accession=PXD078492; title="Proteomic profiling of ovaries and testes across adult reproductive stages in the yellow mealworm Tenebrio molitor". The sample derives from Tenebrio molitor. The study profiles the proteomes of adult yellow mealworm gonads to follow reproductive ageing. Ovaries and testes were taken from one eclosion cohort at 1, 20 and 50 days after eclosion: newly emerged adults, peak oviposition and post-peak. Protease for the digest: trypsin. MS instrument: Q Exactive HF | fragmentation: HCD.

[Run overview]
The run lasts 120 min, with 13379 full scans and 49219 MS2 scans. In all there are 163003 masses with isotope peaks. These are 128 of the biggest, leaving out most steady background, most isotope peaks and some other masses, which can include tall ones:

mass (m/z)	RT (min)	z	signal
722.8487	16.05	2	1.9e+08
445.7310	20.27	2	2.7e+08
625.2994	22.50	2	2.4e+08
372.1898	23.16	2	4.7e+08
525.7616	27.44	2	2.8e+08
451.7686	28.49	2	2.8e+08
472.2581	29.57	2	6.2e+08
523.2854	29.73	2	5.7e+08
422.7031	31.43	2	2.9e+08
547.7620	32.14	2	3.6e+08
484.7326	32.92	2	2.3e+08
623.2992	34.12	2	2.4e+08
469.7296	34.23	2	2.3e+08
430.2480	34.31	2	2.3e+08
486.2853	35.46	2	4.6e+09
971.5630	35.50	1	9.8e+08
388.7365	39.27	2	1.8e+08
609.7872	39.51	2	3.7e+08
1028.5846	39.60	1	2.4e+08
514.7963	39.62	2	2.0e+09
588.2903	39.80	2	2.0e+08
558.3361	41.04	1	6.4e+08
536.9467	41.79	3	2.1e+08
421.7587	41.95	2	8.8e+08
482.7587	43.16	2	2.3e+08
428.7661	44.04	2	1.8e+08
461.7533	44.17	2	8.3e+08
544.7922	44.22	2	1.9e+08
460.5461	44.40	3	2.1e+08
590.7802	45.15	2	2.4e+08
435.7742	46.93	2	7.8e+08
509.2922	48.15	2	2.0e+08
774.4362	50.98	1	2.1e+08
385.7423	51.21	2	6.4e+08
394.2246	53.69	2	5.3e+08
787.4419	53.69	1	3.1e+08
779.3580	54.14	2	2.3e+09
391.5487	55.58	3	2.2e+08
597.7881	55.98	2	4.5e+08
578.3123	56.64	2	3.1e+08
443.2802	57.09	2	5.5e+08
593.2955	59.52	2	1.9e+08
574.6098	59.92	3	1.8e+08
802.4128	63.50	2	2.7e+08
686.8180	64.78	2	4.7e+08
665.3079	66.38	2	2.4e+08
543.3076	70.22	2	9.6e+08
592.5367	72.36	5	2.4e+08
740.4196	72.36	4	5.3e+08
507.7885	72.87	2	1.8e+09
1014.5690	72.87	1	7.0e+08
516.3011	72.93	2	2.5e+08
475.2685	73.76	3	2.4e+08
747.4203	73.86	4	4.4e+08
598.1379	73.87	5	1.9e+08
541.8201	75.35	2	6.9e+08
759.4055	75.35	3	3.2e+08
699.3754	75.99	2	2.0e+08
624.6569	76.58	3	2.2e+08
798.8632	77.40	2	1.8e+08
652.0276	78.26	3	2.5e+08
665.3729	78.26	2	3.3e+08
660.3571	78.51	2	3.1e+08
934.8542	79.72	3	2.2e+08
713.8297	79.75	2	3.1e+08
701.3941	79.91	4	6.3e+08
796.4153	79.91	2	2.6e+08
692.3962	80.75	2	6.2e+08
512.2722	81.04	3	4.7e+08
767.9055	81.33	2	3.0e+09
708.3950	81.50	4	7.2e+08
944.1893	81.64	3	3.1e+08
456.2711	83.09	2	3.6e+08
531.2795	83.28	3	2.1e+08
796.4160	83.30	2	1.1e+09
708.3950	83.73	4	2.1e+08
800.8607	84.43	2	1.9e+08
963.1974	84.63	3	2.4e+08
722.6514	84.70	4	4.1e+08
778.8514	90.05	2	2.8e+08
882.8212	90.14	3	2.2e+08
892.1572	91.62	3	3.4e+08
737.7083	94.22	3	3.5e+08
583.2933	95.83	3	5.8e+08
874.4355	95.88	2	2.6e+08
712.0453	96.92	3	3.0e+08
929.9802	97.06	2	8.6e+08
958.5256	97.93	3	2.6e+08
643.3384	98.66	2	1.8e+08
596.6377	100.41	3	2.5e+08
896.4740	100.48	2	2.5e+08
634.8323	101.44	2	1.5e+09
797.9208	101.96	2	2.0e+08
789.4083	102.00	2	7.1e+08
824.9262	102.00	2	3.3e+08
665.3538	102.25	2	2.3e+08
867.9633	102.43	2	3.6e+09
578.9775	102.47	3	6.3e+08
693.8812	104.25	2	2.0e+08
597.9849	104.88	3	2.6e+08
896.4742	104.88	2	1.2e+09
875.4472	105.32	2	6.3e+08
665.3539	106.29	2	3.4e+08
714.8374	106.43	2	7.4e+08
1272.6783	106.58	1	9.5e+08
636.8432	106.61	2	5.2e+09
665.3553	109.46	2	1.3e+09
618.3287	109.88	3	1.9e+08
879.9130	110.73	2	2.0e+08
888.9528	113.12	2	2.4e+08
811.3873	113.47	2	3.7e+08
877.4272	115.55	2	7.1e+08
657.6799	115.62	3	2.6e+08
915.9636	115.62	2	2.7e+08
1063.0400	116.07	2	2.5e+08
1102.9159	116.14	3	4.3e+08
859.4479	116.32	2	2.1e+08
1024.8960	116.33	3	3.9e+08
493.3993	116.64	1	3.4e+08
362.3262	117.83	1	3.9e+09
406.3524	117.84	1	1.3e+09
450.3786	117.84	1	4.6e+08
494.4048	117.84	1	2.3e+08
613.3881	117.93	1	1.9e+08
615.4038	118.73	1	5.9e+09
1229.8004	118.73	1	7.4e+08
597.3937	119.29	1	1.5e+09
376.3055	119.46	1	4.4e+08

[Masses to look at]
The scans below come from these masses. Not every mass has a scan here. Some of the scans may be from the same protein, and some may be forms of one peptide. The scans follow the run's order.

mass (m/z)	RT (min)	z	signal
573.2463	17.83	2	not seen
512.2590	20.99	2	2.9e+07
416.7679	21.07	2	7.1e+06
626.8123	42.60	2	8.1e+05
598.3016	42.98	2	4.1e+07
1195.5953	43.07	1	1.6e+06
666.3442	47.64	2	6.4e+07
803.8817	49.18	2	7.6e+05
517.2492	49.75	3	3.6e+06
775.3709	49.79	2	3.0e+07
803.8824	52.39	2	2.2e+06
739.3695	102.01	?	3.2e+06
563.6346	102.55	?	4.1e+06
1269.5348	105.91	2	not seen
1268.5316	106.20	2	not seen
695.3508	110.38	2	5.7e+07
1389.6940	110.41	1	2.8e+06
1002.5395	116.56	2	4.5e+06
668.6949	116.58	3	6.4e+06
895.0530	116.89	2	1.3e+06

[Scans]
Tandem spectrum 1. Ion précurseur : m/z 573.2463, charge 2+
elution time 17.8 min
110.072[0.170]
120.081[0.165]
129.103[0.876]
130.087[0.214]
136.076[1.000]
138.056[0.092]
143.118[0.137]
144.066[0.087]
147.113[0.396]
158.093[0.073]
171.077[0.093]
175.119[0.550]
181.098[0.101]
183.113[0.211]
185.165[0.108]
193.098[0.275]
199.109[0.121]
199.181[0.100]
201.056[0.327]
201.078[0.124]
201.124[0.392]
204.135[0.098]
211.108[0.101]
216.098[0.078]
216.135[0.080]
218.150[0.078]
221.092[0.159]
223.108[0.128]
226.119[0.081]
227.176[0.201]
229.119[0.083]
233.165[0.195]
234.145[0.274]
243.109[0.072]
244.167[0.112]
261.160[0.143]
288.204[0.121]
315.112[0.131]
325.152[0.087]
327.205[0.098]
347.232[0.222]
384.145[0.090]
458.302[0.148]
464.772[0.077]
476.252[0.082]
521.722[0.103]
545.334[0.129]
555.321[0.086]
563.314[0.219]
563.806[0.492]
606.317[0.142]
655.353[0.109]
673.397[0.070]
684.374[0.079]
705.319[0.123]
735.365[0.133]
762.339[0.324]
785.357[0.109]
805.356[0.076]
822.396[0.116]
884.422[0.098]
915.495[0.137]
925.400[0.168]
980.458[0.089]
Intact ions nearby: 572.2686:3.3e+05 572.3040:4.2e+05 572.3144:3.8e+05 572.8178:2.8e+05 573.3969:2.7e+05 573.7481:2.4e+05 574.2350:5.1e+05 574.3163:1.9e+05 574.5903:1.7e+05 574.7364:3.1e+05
Fragment annotation: 175.119: y1 +R; 476.252: y4 +EAT; 705.319: y6 +ND; 762.339: y7 +G; 925.400: y8 +Y; 221.092: b2 +GY; 158.093: y1-NH3; 193.098: a2; 136.076: immonium Y
Possible sequences:
1) GYYGNDEATR, probability 85%

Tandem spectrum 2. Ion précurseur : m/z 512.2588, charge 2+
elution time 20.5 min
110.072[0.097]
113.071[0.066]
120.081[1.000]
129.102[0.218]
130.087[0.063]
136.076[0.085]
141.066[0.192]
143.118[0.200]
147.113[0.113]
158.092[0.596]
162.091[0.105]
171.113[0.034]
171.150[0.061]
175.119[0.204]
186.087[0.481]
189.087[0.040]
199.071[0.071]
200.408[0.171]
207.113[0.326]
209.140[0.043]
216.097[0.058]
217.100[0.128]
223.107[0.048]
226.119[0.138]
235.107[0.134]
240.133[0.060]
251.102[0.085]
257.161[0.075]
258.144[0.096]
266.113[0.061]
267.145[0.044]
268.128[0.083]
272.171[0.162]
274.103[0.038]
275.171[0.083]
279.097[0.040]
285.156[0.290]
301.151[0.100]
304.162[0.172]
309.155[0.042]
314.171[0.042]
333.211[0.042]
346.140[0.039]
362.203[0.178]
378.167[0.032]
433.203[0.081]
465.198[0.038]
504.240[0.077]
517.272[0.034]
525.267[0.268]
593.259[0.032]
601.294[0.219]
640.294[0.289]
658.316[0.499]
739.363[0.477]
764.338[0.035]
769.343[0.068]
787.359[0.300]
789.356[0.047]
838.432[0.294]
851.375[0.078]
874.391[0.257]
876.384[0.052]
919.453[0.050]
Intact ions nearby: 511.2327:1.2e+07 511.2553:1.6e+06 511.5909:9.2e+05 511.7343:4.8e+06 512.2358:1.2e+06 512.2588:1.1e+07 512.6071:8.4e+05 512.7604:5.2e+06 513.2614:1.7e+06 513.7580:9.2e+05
Fragment annotation: 147.113: y1 +K; 275.171: y2 +Q; 362.203: y3 +S; 525.267: y4 +Y; 640.294: y5 +D; 739.363: y6 +V; 838.432: y7 +V; 186.087: b2 +NA; 285.156: b3 +V; 129.102: y1-H2O; 130.087: y1-NH3; 258.144: y2-NH3; 267.145: b3-H2O; 268.128: b3-NH3; 158.092: a2; 257.161: a3; 314.171: int(VVD); 378.167: int(VDY); 465.198: int(VDYS); 136.076: immonium Y
Possible sequences:
1) NAVVDYSQK, probability 99%
Probable co-eluting peptide: FSEGPAEER, charge 2, m/z 511.23; its peaks: 175.119: y1; 235.107: b2; 304.162: y2; 433.203: y3; 504.240: y4; 601.294: y5; 658.316: y6; 787.359: y7; 874.391: y8

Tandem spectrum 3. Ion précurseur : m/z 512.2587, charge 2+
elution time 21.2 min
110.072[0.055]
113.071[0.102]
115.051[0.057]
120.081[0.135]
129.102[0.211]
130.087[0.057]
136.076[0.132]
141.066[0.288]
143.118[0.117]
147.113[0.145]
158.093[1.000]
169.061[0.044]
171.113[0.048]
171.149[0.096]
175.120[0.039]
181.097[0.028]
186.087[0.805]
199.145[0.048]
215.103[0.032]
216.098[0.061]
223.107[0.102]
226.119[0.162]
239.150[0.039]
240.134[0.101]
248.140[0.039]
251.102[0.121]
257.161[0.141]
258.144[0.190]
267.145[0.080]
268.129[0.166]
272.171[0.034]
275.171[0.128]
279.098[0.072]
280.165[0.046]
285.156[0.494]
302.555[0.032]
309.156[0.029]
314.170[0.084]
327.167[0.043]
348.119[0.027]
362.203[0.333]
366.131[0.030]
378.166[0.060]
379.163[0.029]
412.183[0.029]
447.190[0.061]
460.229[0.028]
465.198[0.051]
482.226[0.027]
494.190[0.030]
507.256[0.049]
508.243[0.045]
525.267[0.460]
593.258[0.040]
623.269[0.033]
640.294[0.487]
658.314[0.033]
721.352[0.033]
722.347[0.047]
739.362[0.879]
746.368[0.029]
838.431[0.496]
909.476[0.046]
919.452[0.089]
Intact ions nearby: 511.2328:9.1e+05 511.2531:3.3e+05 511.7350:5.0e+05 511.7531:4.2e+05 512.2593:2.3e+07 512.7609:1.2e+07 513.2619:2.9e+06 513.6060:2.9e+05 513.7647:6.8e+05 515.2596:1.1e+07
Same precursor as scan 2. Recurring here: that scan's b3, y1, y2, y3, y4, y5, y6 and y7.
Fragment annotation: 147.113: y1 +K; 275.171: y2 +Q; 362.203: y3 +S; 525.267: y4 +Y; 640.294: y5 +D; 739.362: y6 +V; 838.431: y7 +V; 909.476: y8 +A; 186.087: b2 +NA; 285.156: b3 +V; 129.102: y1-H2O; 130.087: y1-NH3; 258.144: y2-NH3; 507.256: y4-H2O; 508.243: y4-NH3; 623.269: y5-NH3; 721.352: y6-H2O; 169.061: b2-NH3; 267.145: b3-H2O; 268.129: b3-NH3; 482.226: b5-NH3; 158.093: a2; 257.161: a3; 143.118: int(AV-CO); 171.113: int(AV); 171.149: int(VV-CO); 199.145: int(VV); 215.103: int(VD); 216.098: int(SQ); 223.107: int(YS-CO); 251.102: int(YS); 279.098: int(DY); 314.170: int(VVD); 348.119: int(DYS-H2O); 366.131: int(DYS); 378.166: int(VDY); 379.163: int(YSQ); 465.198: int(VDYS); 494.190: int(DYSQ); 136.076: immonium Y
Possible sequences:
1) NAVVDYSQK, probability 99%

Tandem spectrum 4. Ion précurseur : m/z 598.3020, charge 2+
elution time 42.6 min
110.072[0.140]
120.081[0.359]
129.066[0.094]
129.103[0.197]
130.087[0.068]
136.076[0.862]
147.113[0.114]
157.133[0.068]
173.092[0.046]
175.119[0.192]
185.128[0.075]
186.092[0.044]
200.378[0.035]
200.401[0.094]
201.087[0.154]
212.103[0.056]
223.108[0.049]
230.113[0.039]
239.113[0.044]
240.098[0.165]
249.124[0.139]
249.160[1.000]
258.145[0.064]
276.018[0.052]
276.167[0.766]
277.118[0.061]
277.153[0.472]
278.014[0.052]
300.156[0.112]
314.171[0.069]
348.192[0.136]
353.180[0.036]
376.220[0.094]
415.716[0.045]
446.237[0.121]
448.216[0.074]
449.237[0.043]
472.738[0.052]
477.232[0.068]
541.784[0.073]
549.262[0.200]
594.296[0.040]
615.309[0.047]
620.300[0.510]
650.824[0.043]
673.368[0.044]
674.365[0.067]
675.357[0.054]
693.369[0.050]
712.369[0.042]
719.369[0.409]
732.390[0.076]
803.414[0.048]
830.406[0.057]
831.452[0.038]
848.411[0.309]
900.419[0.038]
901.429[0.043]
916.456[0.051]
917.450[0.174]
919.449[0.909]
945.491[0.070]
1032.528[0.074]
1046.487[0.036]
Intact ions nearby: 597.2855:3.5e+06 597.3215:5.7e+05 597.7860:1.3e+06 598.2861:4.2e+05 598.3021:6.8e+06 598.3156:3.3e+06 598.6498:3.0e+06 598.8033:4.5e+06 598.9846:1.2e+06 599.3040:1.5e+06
Fragment annotation: 175.119: y1 +R; 276.167: y2 +T; 448.216: y4 +GD; 549.262: y5 +T; 620.300: y6 +A; 719.369: y7 +V; 848.411: y8 +E; 919.449: y9 +A; 1032.528: y10 +L; 277.153: b2 +YL; 348.192: b3 +A; 477.232: b4 +E; 830.406: y8-H2O; 249.160: a2; 449.237: a4; 157.133: int(LA-CO); 173.092: int(AT); 185.128: int(LA); 201.087: int(AE); 212.103: int(ATG-H2O); 230.113: int(ATG); 300.156: int(AEV); 314.171: int(LAE); 136.076: immonium Y
Possible sequences:
1) YLAEVATGDTR, probability 99%

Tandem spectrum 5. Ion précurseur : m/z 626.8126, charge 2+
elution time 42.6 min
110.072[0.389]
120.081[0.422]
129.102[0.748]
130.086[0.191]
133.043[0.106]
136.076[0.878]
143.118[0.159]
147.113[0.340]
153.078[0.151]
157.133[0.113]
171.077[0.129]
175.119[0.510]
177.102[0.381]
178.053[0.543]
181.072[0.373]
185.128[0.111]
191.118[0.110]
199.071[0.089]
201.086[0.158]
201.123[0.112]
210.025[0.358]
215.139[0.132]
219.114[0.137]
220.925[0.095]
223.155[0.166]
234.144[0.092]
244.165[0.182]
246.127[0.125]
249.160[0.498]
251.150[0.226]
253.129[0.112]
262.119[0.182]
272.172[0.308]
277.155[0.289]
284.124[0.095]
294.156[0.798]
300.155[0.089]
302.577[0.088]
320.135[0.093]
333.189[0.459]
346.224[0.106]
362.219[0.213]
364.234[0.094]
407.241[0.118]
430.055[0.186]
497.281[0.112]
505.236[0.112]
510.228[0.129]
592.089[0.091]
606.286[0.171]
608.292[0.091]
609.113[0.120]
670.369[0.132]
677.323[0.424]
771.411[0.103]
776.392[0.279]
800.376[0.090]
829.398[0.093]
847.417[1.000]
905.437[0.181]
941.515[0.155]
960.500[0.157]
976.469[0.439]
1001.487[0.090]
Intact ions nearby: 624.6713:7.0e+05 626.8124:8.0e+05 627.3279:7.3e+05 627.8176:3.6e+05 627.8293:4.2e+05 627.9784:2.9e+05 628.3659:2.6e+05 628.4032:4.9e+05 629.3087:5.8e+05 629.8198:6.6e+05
Fragment annotation: no assignments
Possible sequences: no peptide assigned

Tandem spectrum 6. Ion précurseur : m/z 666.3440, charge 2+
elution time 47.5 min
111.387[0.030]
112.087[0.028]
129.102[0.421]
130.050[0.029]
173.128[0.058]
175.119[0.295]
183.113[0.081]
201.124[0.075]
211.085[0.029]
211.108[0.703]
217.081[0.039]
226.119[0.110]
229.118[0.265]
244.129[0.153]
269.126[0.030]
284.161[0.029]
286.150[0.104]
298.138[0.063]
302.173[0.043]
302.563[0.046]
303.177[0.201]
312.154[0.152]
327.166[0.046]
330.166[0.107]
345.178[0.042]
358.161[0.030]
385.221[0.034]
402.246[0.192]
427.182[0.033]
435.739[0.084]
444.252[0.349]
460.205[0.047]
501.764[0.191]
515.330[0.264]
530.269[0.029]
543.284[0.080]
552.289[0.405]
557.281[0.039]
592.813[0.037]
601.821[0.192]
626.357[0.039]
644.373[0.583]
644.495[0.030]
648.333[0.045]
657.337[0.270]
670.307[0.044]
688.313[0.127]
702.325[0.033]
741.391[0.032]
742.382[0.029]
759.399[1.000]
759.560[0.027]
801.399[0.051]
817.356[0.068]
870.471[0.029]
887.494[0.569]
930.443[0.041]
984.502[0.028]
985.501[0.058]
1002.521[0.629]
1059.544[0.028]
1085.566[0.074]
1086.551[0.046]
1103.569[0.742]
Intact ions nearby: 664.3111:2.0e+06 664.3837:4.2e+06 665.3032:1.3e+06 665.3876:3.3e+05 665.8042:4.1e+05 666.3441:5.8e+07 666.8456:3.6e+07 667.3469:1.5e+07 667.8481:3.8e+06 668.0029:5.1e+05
Fragment annotation: 175.119: y1 +R; 303.177: y2 +Q; 402.246: y3 +V; 515.330: y4 +L; 644.373: y5 +E; 759.399: y6 +D; 887.494: y7 +K; 444.252: y7^2+; 1002.521: y8 +D; 501.764: y8^2+; 1103.569: y9 +T; 552.289: y9^2+; 601.821: y10^2+ +V; 130.050: b1 +(+42.01)-S; 229.118: b2 +V; 330.166: b3 +T; 688.313: b6 +DKD; 817.356: b7 +E; 930.443: b8 +L; 286.150: y2-NH3; 385.221: y3-NH3; 626.357: y5-H2O; 741.391: y6-H2O; 870.471: y7-NH3; 435.739: y7-NH3^2+; 984.502: y8-H2O; 985.501: y8-NH3; 1085.566: y9-H2O; 1086.551: y9-NH3; 543.284: y9-H2O^2+; 592.813: y10-H2O^2+; 211.108: b2-H2O; 312.154: b3-H2O; 427.182: b4-H2O; 670.307: b6-H2O; 201.124: a2; 302.173: a3; 657.337: precursor-H2O^2+; 217.081: int(TD); 244.129: int(DK); 327.166: int(TDK-H2O); 345.178: int(TDK); 358.161: int(DEL); 460.205: int(TDKD); 112.087: immonium R-NH3
Possible sequences:
1) (+42.01)-SVTDKDELVQR, probability 99%

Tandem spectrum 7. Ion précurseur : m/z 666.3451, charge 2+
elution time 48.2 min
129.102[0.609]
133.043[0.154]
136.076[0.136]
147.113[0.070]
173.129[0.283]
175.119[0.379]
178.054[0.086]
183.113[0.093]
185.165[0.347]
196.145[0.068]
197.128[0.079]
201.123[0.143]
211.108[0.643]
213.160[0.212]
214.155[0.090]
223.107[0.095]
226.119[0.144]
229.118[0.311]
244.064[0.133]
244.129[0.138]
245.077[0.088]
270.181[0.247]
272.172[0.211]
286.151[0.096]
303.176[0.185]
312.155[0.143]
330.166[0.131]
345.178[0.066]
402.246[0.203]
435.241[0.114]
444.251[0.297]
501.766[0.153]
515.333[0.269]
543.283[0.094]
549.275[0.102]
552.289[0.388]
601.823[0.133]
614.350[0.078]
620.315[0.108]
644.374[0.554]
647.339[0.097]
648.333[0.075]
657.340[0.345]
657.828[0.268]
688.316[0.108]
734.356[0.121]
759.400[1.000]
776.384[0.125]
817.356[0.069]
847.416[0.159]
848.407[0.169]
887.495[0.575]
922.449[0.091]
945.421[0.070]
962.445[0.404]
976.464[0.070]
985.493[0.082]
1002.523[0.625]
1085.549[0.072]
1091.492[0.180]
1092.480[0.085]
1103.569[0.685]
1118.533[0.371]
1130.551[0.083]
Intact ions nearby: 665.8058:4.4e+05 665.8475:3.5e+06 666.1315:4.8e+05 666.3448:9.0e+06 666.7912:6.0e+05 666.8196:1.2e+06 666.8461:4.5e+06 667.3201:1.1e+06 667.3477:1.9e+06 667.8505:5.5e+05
The same precursor as scan 6. Shared peaks include scan 6's y6, y7, y7^2+, y8, y8^2+, y9, y9^2+ and y10^2+.
Fragment annotation: 175.119: y1 +R; 303.176: y2 +Q; 402.246: y3 +V; 515.333: y4 +L; 644.374: y5 +E; 759.400: y6 +D; 887.495: y7 +K; 444.251: y7^2+; 1002.523: y8 +D; 501.766: y8^2+; 1103.569: y9 +T; 552.289: y9^2+; 601.823: y10^2+ +V; 229.118: b2 +(+42.01)-SV; 330.166: b3 +T; 688.316: b6 +DKD; 817.356: b7 +E; 286.151: y2-NH3; 985.493: y8-NH3; 543.283: y9-H2O^2+; 211.108: b2-H2O; 312.155: b3-H2O; 201.123: a2; 657.340: precursor-H2O^2+; 657.828: precursor-NH3^2+; 185.165: int(LV-CO); 213.160: int(LV); 244.129: int(DK); 245.077: int(DE); 345.178: int(TDK)
Possible sequences:
1) (+42.01)-SVTDKDELVQR, probability 99%
Probable co-eluting peptide: QLDEAEEEITR, charge 2, m/z 666.82; its peaks: 647.339: y5; 776.384: y6; 847.416: y7; 976.464: y8; 1091.492: y9

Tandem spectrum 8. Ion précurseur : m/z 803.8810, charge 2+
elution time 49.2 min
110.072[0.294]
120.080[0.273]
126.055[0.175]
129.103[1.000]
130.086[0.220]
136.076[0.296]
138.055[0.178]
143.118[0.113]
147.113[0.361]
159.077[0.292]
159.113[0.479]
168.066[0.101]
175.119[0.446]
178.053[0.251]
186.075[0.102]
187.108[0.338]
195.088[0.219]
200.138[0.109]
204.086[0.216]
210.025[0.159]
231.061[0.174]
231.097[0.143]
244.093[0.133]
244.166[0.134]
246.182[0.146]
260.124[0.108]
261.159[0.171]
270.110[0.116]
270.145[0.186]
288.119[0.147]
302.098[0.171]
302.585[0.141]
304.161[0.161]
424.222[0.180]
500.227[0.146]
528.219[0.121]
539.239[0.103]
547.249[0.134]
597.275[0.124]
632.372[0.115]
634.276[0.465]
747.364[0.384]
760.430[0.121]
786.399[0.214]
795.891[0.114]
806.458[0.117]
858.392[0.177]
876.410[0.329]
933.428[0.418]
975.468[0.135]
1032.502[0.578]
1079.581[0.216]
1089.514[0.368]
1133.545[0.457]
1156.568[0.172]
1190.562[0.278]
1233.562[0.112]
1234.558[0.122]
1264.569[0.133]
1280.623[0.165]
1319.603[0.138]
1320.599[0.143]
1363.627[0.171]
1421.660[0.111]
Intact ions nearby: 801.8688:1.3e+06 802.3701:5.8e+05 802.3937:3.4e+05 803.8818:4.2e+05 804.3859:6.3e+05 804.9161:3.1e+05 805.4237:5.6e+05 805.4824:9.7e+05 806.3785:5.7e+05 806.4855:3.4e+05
Fragment annotation: 175.119: y1 +R; 304.161: y2 +E; 547.249: y4 +NE; 634.276: y5 +S; 747.364: y6 +L; 876.410: y7 +E; 975.468: y8 +V; 1032.502: y9 +G; 1133.545: y10 +T; 1319.603: y11 +E(+57.02); 187.108: b2 +SV; 858.392: y7-H2O; 270.145: b3-H2O; 1156.568: b11-H2O; 159.113: a2; 1320.599: y11 M+1
Possible sequences:
1) SVTE(+57.02)TGVELSNEER, probability 50%
2) SVTETGVE(+57.02)LSNEER, probability 25%
These differ only in where the modification sits.

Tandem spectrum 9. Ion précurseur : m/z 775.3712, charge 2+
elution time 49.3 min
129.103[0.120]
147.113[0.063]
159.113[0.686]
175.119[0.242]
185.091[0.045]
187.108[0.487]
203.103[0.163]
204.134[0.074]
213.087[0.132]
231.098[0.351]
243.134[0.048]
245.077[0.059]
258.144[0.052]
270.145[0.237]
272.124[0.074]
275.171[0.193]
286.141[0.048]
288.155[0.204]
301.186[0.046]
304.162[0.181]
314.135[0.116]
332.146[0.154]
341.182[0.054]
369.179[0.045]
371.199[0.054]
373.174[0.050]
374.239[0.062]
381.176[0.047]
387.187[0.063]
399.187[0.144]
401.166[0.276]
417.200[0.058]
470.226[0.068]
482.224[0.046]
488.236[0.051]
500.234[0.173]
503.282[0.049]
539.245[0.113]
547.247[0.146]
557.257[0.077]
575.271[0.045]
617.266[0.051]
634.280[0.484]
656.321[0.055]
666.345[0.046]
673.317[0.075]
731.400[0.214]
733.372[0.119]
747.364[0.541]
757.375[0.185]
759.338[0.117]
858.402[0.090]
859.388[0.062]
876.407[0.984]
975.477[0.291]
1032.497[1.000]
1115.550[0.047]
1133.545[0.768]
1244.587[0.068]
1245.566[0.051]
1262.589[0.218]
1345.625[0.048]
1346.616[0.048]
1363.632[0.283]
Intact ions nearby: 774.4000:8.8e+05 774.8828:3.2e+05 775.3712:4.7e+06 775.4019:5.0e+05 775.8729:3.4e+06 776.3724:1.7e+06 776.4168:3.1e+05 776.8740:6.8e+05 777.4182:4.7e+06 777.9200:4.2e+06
Fragment annotation: 175.119: y1 +R; 304.162: y2 +E; 547.247: y4 +NE; 634.280: y5 +S; 747.364: y6 +L; 876.407: y7 +E; 975.477: y8 +V; 488.236: y8^2+; 1032.497: y9 +G; 1133.545: y10 +T; 1262.589: y11 +E; 1363.632: y12 +T; 187.108: b2 +SV; 288.155: b3 +T; 417.200: b4 +E; 575.271: b6 +TG; 858.402: y7-H2O; 859.388: y7-NH3; 1244.587: y11-H2O; 1245.566: y11-NH3; 1345.625: y12-H2O; 1346.616: y12-NH3; 673.317: y12-H2O^2+; 270.145: b3-H2O; 399.187: b4-H2O; 500.234: b5-H2O; 557.257: b6-H2O; 656.321: b7-H2O; 159.113: a2; 203.103: int(TE-CO); 213.087: int(TE-H2O); 231.098: int(TE); 243.134: int(EL); 258.144: int(TGV); 286.141: int(GVE); 314.135: int(TET-H2O); 332.146: int(TET); 387.187: int(ETGV)
Possible sequences:
1) SVTETGVELSNEER, probability 99%

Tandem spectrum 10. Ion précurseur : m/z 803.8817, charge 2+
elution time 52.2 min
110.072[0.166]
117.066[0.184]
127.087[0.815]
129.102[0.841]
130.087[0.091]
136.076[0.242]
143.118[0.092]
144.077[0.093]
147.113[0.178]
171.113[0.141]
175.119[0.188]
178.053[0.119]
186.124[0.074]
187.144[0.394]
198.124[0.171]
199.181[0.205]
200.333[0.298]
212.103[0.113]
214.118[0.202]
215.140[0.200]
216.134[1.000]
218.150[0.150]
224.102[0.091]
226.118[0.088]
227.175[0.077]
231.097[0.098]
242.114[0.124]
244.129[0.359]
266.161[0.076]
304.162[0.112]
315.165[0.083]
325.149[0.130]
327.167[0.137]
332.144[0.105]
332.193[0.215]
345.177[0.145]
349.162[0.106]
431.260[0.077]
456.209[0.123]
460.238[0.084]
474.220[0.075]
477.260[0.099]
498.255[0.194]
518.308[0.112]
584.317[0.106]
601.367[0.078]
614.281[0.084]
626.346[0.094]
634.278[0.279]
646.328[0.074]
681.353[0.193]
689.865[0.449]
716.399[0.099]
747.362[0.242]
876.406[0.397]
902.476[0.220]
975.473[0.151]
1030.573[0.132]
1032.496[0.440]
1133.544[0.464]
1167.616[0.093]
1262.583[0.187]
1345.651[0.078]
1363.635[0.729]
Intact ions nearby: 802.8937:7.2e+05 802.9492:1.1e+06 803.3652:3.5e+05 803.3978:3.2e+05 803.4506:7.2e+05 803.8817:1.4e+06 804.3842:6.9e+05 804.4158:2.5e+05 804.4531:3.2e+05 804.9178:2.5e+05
Relative to scan 9, the neutral mass is about 57.02 Da heavier. Recurring here: that scan's y5, y6, y7, y8, y9, y10, y11 and y12. Shifted by that mass: scan 9's b2 to 244.129, b3 to 345.177, b4 to 474.220.
Fragment annotation: 175.119: y1 +R; 304.162: y2 +E; 634.278: y5 +SNE; 747.362: y6 +L; 876.406: y7 +E; 975.473: y8 +V; 1032.496: y9 +G; 1133.544: y10 +T; 1262.583: y11 +E; 1363.635: y12 +T; 244.129: b2 +(+57.02)-SV; 345.177: b3 +T; 474.220: b4 +E; 226.118: b2-H2O; 327.167: b3-H2O; 456.209: b4-H2O; 614.281: b6-H2O; 117.066: a1; 216.134: a2; 231.097: int(TE); 315.165: int(LSN); 332.144: int(TET)
Possible sequences:
1) (+57.02)-SVTETGVELSNEER, probability 60%

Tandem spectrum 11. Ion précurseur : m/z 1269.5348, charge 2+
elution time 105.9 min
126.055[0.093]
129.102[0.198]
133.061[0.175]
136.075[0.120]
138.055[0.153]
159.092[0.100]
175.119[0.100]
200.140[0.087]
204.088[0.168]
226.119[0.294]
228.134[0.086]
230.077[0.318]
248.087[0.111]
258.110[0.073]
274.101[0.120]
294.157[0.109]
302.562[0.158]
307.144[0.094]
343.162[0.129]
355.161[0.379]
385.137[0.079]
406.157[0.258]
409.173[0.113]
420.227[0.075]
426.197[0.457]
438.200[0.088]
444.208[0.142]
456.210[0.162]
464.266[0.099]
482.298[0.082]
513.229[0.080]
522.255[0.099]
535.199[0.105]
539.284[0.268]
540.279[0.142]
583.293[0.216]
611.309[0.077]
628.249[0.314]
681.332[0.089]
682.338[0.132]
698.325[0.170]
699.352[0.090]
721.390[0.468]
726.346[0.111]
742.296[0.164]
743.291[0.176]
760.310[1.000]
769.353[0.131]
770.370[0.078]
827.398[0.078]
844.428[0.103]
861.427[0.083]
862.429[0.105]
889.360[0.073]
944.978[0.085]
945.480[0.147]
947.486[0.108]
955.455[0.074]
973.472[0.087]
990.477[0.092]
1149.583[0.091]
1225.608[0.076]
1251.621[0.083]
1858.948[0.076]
Fragment annotation: 133.061: y1 +N; 248.087: y2 +D; 406.157: y4 +TG; 535.199: y5 +E; 760.310: y7 +PQ; 889.360: y8 +E; 230.077: b2 +DN; 343.162: b3 +L; 444.208: b4 +T; 742.296: y7-H2O; 743.291: y7-NH3; 426.197: b4-H2O; 539.284: b5-H2O; 726.346: b6-NH3; 827.398: b7-NH3; 258.110: int(GEA); 274.101: int(TGD); 355.161: int(EPQ); 456.210: int(PQET); 513.229: int(PQETG); 159.092: immonium W
Possible sequences:
1) DNLTLWTSDTQGEADEPQETGDN as its M+2 isotope, probability 90%

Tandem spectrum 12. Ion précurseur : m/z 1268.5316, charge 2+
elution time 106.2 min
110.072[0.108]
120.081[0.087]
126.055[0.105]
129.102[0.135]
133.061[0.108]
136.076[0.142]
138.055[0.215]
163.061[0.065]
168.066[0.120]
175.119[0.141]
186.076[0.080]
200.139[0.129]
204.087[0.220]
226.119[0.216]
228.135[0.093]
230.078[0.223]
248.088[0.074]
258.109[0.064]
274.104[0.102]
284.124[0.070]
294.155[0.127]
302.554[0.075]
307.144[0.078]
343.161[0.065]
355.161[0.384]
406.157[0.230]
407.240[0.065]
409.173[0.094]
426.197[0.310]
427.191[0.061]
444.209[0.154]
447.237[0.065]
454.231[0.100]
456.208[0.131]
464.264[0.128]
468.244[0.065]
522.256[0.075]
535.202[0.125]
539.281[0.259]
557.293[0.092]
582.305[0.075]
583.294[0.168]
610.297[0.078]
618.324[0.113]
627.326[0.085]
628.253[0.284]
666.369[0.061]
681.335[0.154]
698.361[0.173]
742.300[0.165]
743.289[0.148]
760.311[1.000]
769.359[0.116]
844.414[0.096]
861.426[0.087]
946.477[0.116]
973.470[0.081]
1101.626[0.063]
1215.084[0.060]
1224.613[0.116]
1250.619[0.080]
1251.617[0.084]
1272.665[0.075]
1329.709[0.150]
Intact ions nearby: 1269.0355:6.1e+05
Fragment annotation: 133.061: y1 +N; 248.088: y2 +D; 406.157: y4 +TG; 535.202: y5 +E; 760.311: y7 +PQ; 230.078: b2 +DN; 343.161: b3 +L; 444.209: b4 +T; 557.293: b5 +L; 844.414: b7 +WT; 742.300: y7-H2O; 743.289: y7-NH3; 426.197: b4-H2O; 539.281: b5-H2O; 258.109: int(GEA); 274.104: int(TGD); 355.161: int(EPQ); 456.208: int(PQET); 628.253: int(PQETGD)
Possible sequences:
1) DNLTLWTSDTQGEADEPQETGDN, probability 90%

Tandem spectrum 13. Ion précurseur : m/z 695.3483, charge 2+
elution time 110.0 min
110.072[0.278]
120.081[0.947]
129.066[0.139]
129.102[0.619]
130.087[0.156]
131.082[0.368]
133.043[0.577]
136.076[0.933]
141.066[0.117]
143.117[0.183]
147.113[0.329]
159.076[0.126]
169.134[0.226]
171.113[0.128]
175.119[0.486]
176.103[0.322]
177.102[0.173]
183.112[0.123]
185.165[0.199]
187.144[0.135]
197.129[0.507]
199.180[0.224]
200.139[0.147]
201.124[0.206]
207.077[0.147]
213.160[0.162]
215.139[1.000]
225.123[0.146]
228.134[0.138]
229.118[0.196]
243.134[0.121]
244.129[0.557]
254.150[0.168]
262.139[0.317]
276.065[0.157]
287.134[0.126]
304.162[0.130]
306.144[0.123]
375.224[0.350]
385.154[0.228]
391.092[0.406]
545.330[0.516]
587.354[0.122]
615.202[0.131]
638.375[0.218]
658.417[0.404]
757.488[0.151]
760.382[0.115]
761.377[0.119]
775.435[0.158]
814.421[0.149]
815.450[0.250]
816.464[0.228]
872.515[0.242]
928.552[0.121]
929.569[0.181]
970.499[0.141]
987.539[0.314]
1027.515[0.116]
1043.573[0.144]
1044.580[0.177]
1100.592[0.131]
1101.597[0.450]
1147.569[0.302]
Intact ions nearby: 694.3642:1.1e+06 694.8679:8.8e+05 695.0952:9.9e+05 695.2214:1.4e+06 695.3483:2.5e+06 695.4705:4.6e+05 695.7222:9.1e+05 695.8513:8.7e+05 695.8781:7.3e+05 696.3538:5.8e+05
Fragment annotation: 147.113: y1 +K; 262.139: y2 +D; 375.224: y3 +L; 545.330: y5 +GL; 658.417: y6 +L; 757.488: y7 +V; 872.515: y8 +D; 987.539: y9 +D; 1147.569: y10 +C(+57.02); 243.134: b2 +EI; 129.102: y1-H2O; 130.087: y1-NH3; 244.129: y2-H2O; 970.499: y9-NH3; 225.123: b2-H2O; 385.154: b3-H2O; 615.202: b5-H2O; 215.139: a2; 391.092: int(C(+57.02)DD); 133.043: immonium C(cam)
Possible sequences:
1) EIC(+57.02)DDVLGLLDK, probability 99%

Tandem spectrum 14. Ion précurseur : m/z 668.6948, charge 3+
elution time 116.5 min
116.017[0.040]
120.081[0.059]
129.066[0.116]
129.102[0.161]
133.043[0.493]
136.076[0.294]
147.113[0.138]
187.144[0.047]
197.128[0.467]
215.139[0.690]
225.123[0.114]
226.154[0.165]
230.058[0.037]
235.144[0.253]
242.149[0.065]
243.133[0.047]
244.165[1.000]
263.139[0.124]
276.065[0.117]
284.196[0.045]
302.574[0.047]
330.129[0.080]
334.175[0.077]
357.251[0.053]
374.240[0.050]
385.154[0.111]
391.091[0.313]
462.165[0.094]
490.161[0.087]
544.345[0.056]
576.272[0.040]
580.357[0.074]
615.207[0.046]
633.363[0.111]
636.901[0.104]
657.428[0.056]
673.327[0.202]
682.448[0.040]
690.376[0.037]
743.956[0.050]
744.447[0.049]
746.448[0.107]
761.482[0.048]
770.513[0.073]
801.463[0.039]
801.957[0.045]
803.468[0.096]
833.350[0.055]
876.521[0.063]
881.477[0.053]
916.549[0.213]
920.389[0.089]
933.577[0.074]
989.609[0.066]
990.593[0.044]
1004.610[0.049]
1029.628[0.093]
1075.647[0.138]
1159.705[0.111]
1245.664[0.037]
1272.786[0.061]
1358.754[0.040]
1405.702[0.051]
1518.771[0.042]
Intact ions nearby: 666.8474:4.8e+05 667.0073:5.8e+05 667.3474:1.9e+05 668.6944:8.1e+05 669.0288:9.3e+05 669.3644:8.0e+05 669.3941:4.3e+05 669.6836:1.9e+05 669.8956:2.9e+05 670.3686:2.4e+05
Against scan 13, this peptide measures about 614.38 Da heavier. Shared peaks include scan 13's b2 and y1. Moved by the same mass: scan 13's y2 to 876.521 (y7 here), y3 to 989.609 (y8 here), y5 to 1159.705 (y10 here), y6 to 1272.786 (y11 here).
Fragment annotation: 147.113: y1 +K; 244.165: y2 +P; 357.251: y3 +I; 761.482: y6 +KYL; 876.521: y7 +D; 989.609: y8 +L; 1159.705: y10 +GL; 580.357: y10^2+; 1272.786: y11 +L; 636.901: y11^2+; 743.956: y13^2+ +DV; 801.463: y14^2+ +D; 881.477: y15^2+ +C(+57.02); 243.133: b2 +EI; 129.102: y1-H2O; 226.154: y2-H2O; 225.123: b2-H2O; 385.154: b3-H2O; 615.207: b5-H2O; 215.139: a2; 284.196: int(LGL); 330.129: int(DDV); 391.091: int(C(+57.02)DD); 490.161: int(C(+57.02)DDV); 133.043: immonium C(cam); 136.076: immonium Y
Possible sequences:
1) EIC(+57.02)DDVLGLLDKYLIPK, probability 99%
Probable co-eluting peptide: YVAAYLLAVLGGK, charge 2, m/z 669.39; its peaks: 263.139: b2; 334.175: b3; 374.240: y4; 544.345: y6; 657.428: y7; 770.513: y8; 933.577: y9; 1004.610: y10; 1075.647: y11

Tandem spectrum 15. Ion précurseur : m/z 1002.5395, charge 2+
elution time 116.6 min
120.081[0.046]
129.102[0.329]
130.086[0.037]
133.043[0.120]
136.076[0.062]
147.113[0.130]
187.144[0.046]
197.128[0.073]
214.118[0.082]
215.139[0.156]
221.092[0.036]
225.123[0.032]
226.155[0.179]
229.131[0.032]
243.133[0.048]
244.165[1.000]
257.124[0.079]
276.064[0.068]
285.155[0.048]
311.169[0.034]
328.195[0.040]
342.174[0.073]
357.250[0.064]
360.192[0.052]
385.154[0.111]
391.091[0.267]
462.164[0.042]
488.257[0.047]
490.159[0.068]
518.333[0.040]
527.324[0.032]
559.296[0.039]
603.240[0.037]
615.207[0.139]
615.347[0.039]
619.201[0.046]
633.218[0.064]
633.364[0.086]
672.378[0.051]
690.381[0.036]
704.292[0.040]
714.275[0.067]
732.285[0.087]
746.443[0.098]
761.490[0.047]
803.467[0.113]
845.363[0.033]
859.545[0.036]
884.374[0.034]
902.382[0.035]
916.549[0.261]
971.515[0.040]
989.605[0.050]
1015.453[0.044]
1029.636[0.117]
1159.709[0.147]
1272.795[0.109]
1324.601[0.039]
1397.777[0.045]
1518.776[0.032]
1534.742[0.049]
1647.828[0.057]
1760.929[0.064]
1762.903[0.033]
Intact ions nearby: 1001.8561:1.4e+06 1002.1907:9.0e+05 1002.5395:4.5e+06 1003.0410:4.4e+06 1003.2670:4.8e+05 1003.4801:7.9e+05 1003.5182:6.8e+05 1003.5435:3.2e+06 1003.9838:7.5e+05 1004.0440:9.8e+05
Same neutral mass as scan 14, in a different charge state and at about the same time. Shared peaks include scan 14's b2, y1, y2, y3, y6, y8, y10 and y11.
Fragment annotation: 147.113: y1 +K; 244.165: y2 +P; 357.250: y3 +I; 761.490: y6 +KYL; 989.605: y8 +LD; 1159.709: y10 +GL; 1272.795: y11 +L; 243.133: b2 +EI; 633.218: b5 +C(+57.02)DD; 732.285: b6 +V; 845.363: b7 +L; 902.382: b8 +G; 1534.742: b13; 1647.828: b14 +L; 129.102: y1-H2O; 130.086: y1-NH3; 226.155: y2-H2O; 225.123: b2-H2O; 385.154: b3-H2O; 615.207: b5-H2O; 714.275: b6-H2O; 884.374: b8-H2O; 215.139: a2; 704.292: a6; 276.064: int(C(+57.02)D); 391.091: int(C(+57.02)DD); 490.159: int(C(+57.02)DDV); 518.333: int(KYLI); 133.043: immonium C(cam); 136.076: immonium Y
Possible sequences:
1) EIC(+57.02)DDVLGLLDKYLIPK, probability 99%

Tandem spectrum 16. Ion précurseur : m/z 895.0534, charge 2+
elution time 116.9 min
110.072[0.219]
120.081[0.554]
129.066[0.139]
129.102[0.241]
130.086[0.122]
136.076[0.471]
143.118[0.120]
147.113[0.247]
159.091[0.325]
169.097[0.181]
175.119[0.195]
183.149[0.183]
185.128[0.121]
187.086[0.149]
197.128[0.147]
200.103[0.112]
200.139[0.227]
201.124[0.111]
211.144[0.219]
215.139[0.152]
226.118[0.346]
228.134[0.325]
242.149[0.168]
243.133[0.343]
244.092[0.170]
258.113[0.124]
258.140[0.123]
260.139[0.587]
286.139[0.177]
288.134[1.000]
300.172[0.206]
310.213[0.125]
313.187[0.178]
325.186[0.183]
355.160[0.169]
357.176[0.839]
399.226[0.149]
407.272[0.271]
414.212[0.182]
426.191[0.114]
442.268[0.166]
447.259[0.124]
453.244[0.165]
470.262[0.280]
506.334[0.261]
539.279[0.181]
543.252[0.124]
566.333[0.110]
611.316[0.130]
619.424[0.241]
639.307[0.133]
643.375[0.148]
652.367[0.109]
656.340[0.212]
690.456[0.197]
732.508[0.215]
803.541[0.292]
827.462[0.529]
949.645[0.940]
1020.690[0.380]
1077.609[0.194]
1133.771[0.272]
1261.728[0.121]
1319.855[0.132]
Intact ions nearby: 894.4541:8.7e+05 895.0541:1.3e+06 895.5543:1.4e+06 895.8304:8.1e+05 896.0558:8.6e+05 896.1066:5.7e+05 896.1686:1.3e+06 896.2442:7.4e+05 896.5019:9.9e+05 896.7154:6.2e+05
Fragment annotation: 147.113: y1 +K; 949.645: y9; 1020.690: y10 +A; 1133.771: y11 +L; 1319.855: y12 +W; 243.133: b2 +IE; 357.176: b3 +N; 470.262: b4 +L; 656.340: b5 +W; 129.102: y1-H2O; 130.086: y1-NH3; 200.139: y2-H2O; 201.124: y2-NH3; 639.307: b5-NH3; 215.139: a2; 442.268: a4; 310.213: int(PLV); 414.212: int(NLW); 506.334: int(PPLVV); 159.091: immonium W
Possible sequences:
1) IENLWLAPPLVVLLAK, probability 90%

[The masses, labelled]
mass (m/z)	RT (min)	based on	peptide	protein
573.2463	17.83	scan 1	GYYGNDEATR	tm-llg2
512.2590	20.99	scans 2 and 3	NAVVDYSQK	14-3-3 protein zeta (A0A0D3RLR7)
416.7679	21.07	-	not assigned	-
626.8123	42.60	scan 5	not assigned	-
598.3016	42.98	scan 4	YLAEVATGDTR	14-3-3 protein zeta (A0A0D3RLR7)
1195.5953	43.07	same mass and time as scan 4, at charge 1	YLAEVATGDTR	14-3-3 protein zeta (A0A0D3RLR7)
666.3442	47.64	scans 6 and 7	(+42.01)-SVTDKDELVQR	14-3-3 protein zeta (A0A0D3RLR7)
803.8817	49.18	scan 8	SVTE(+57.02)TGVELSNEER (only a guess)	14-3-3 protein zeta (A0A0D3RLR7), if the peptide is right
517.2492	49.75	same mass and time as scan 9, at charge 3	SVTETGVELSNEER	14-3-3 protein zeta (A0A0D3RLR7)
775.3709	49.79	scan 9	SVTETGVELSNEER	14-3-3 protein zeta (A0A0D3RLR7)
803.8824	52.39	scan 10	(+57.02)-SVTETGVELSNEER (uncertain)	14-3-3 protein zeta (A0A0D3RLR7), if the peptide is right
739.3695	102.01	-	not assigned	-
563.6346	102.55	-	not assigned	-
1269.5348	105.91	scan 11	DNLTLWTSDTQGEADEPQETGDN as its M+2 isotope	14-3-3 protein zeta (A0A0D3RLR7)
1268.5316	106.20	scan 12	DNLTLWTSDTQGEADEPQETGDN	14-3-3 protein zeta (A0A0D3RLR7)
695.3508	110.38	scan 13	EIC(+57.02)DDVLGLLDK	14-3-3 protein zeta (A0A0D3RLR7)
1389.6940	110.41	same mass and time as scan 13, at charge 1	EIC(+57.02)DDVLGLLDK	14-3-3 protein zeta (A0A0D3RLR7)
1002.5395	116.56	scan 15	EIC(+57.02)DDVLGLLDKYLIPK	14-3-3 protein zeta (A0A0D3RLR7)
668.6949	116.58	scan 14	EIC(+57.02)DDVLGLLDKYLIPK	14-3-3 protein zeta (A0A0D3RLR7)
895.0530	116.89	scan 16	IENLWLAPPLVVLLAK	tm-llg2

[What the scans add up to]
- Scans 1 and 16: 2 peptides of Luciferin 4-monooxygenase (tm-llg2, Q1ET69). These scans cover residues 280-295 and 398-407 of its 545 residues.
- Scans 2, 3, 4, 6, 7, 9, 11, 12, 13, 14 and 15: 7 peptides of 14-3-3 protein zeta (A0A0D3RLR7). These scans cover residues 2-12, 31-44, 95-111, 131-150 and 226-248 of its 248 residues. Scans 8 and 10 may belong here too.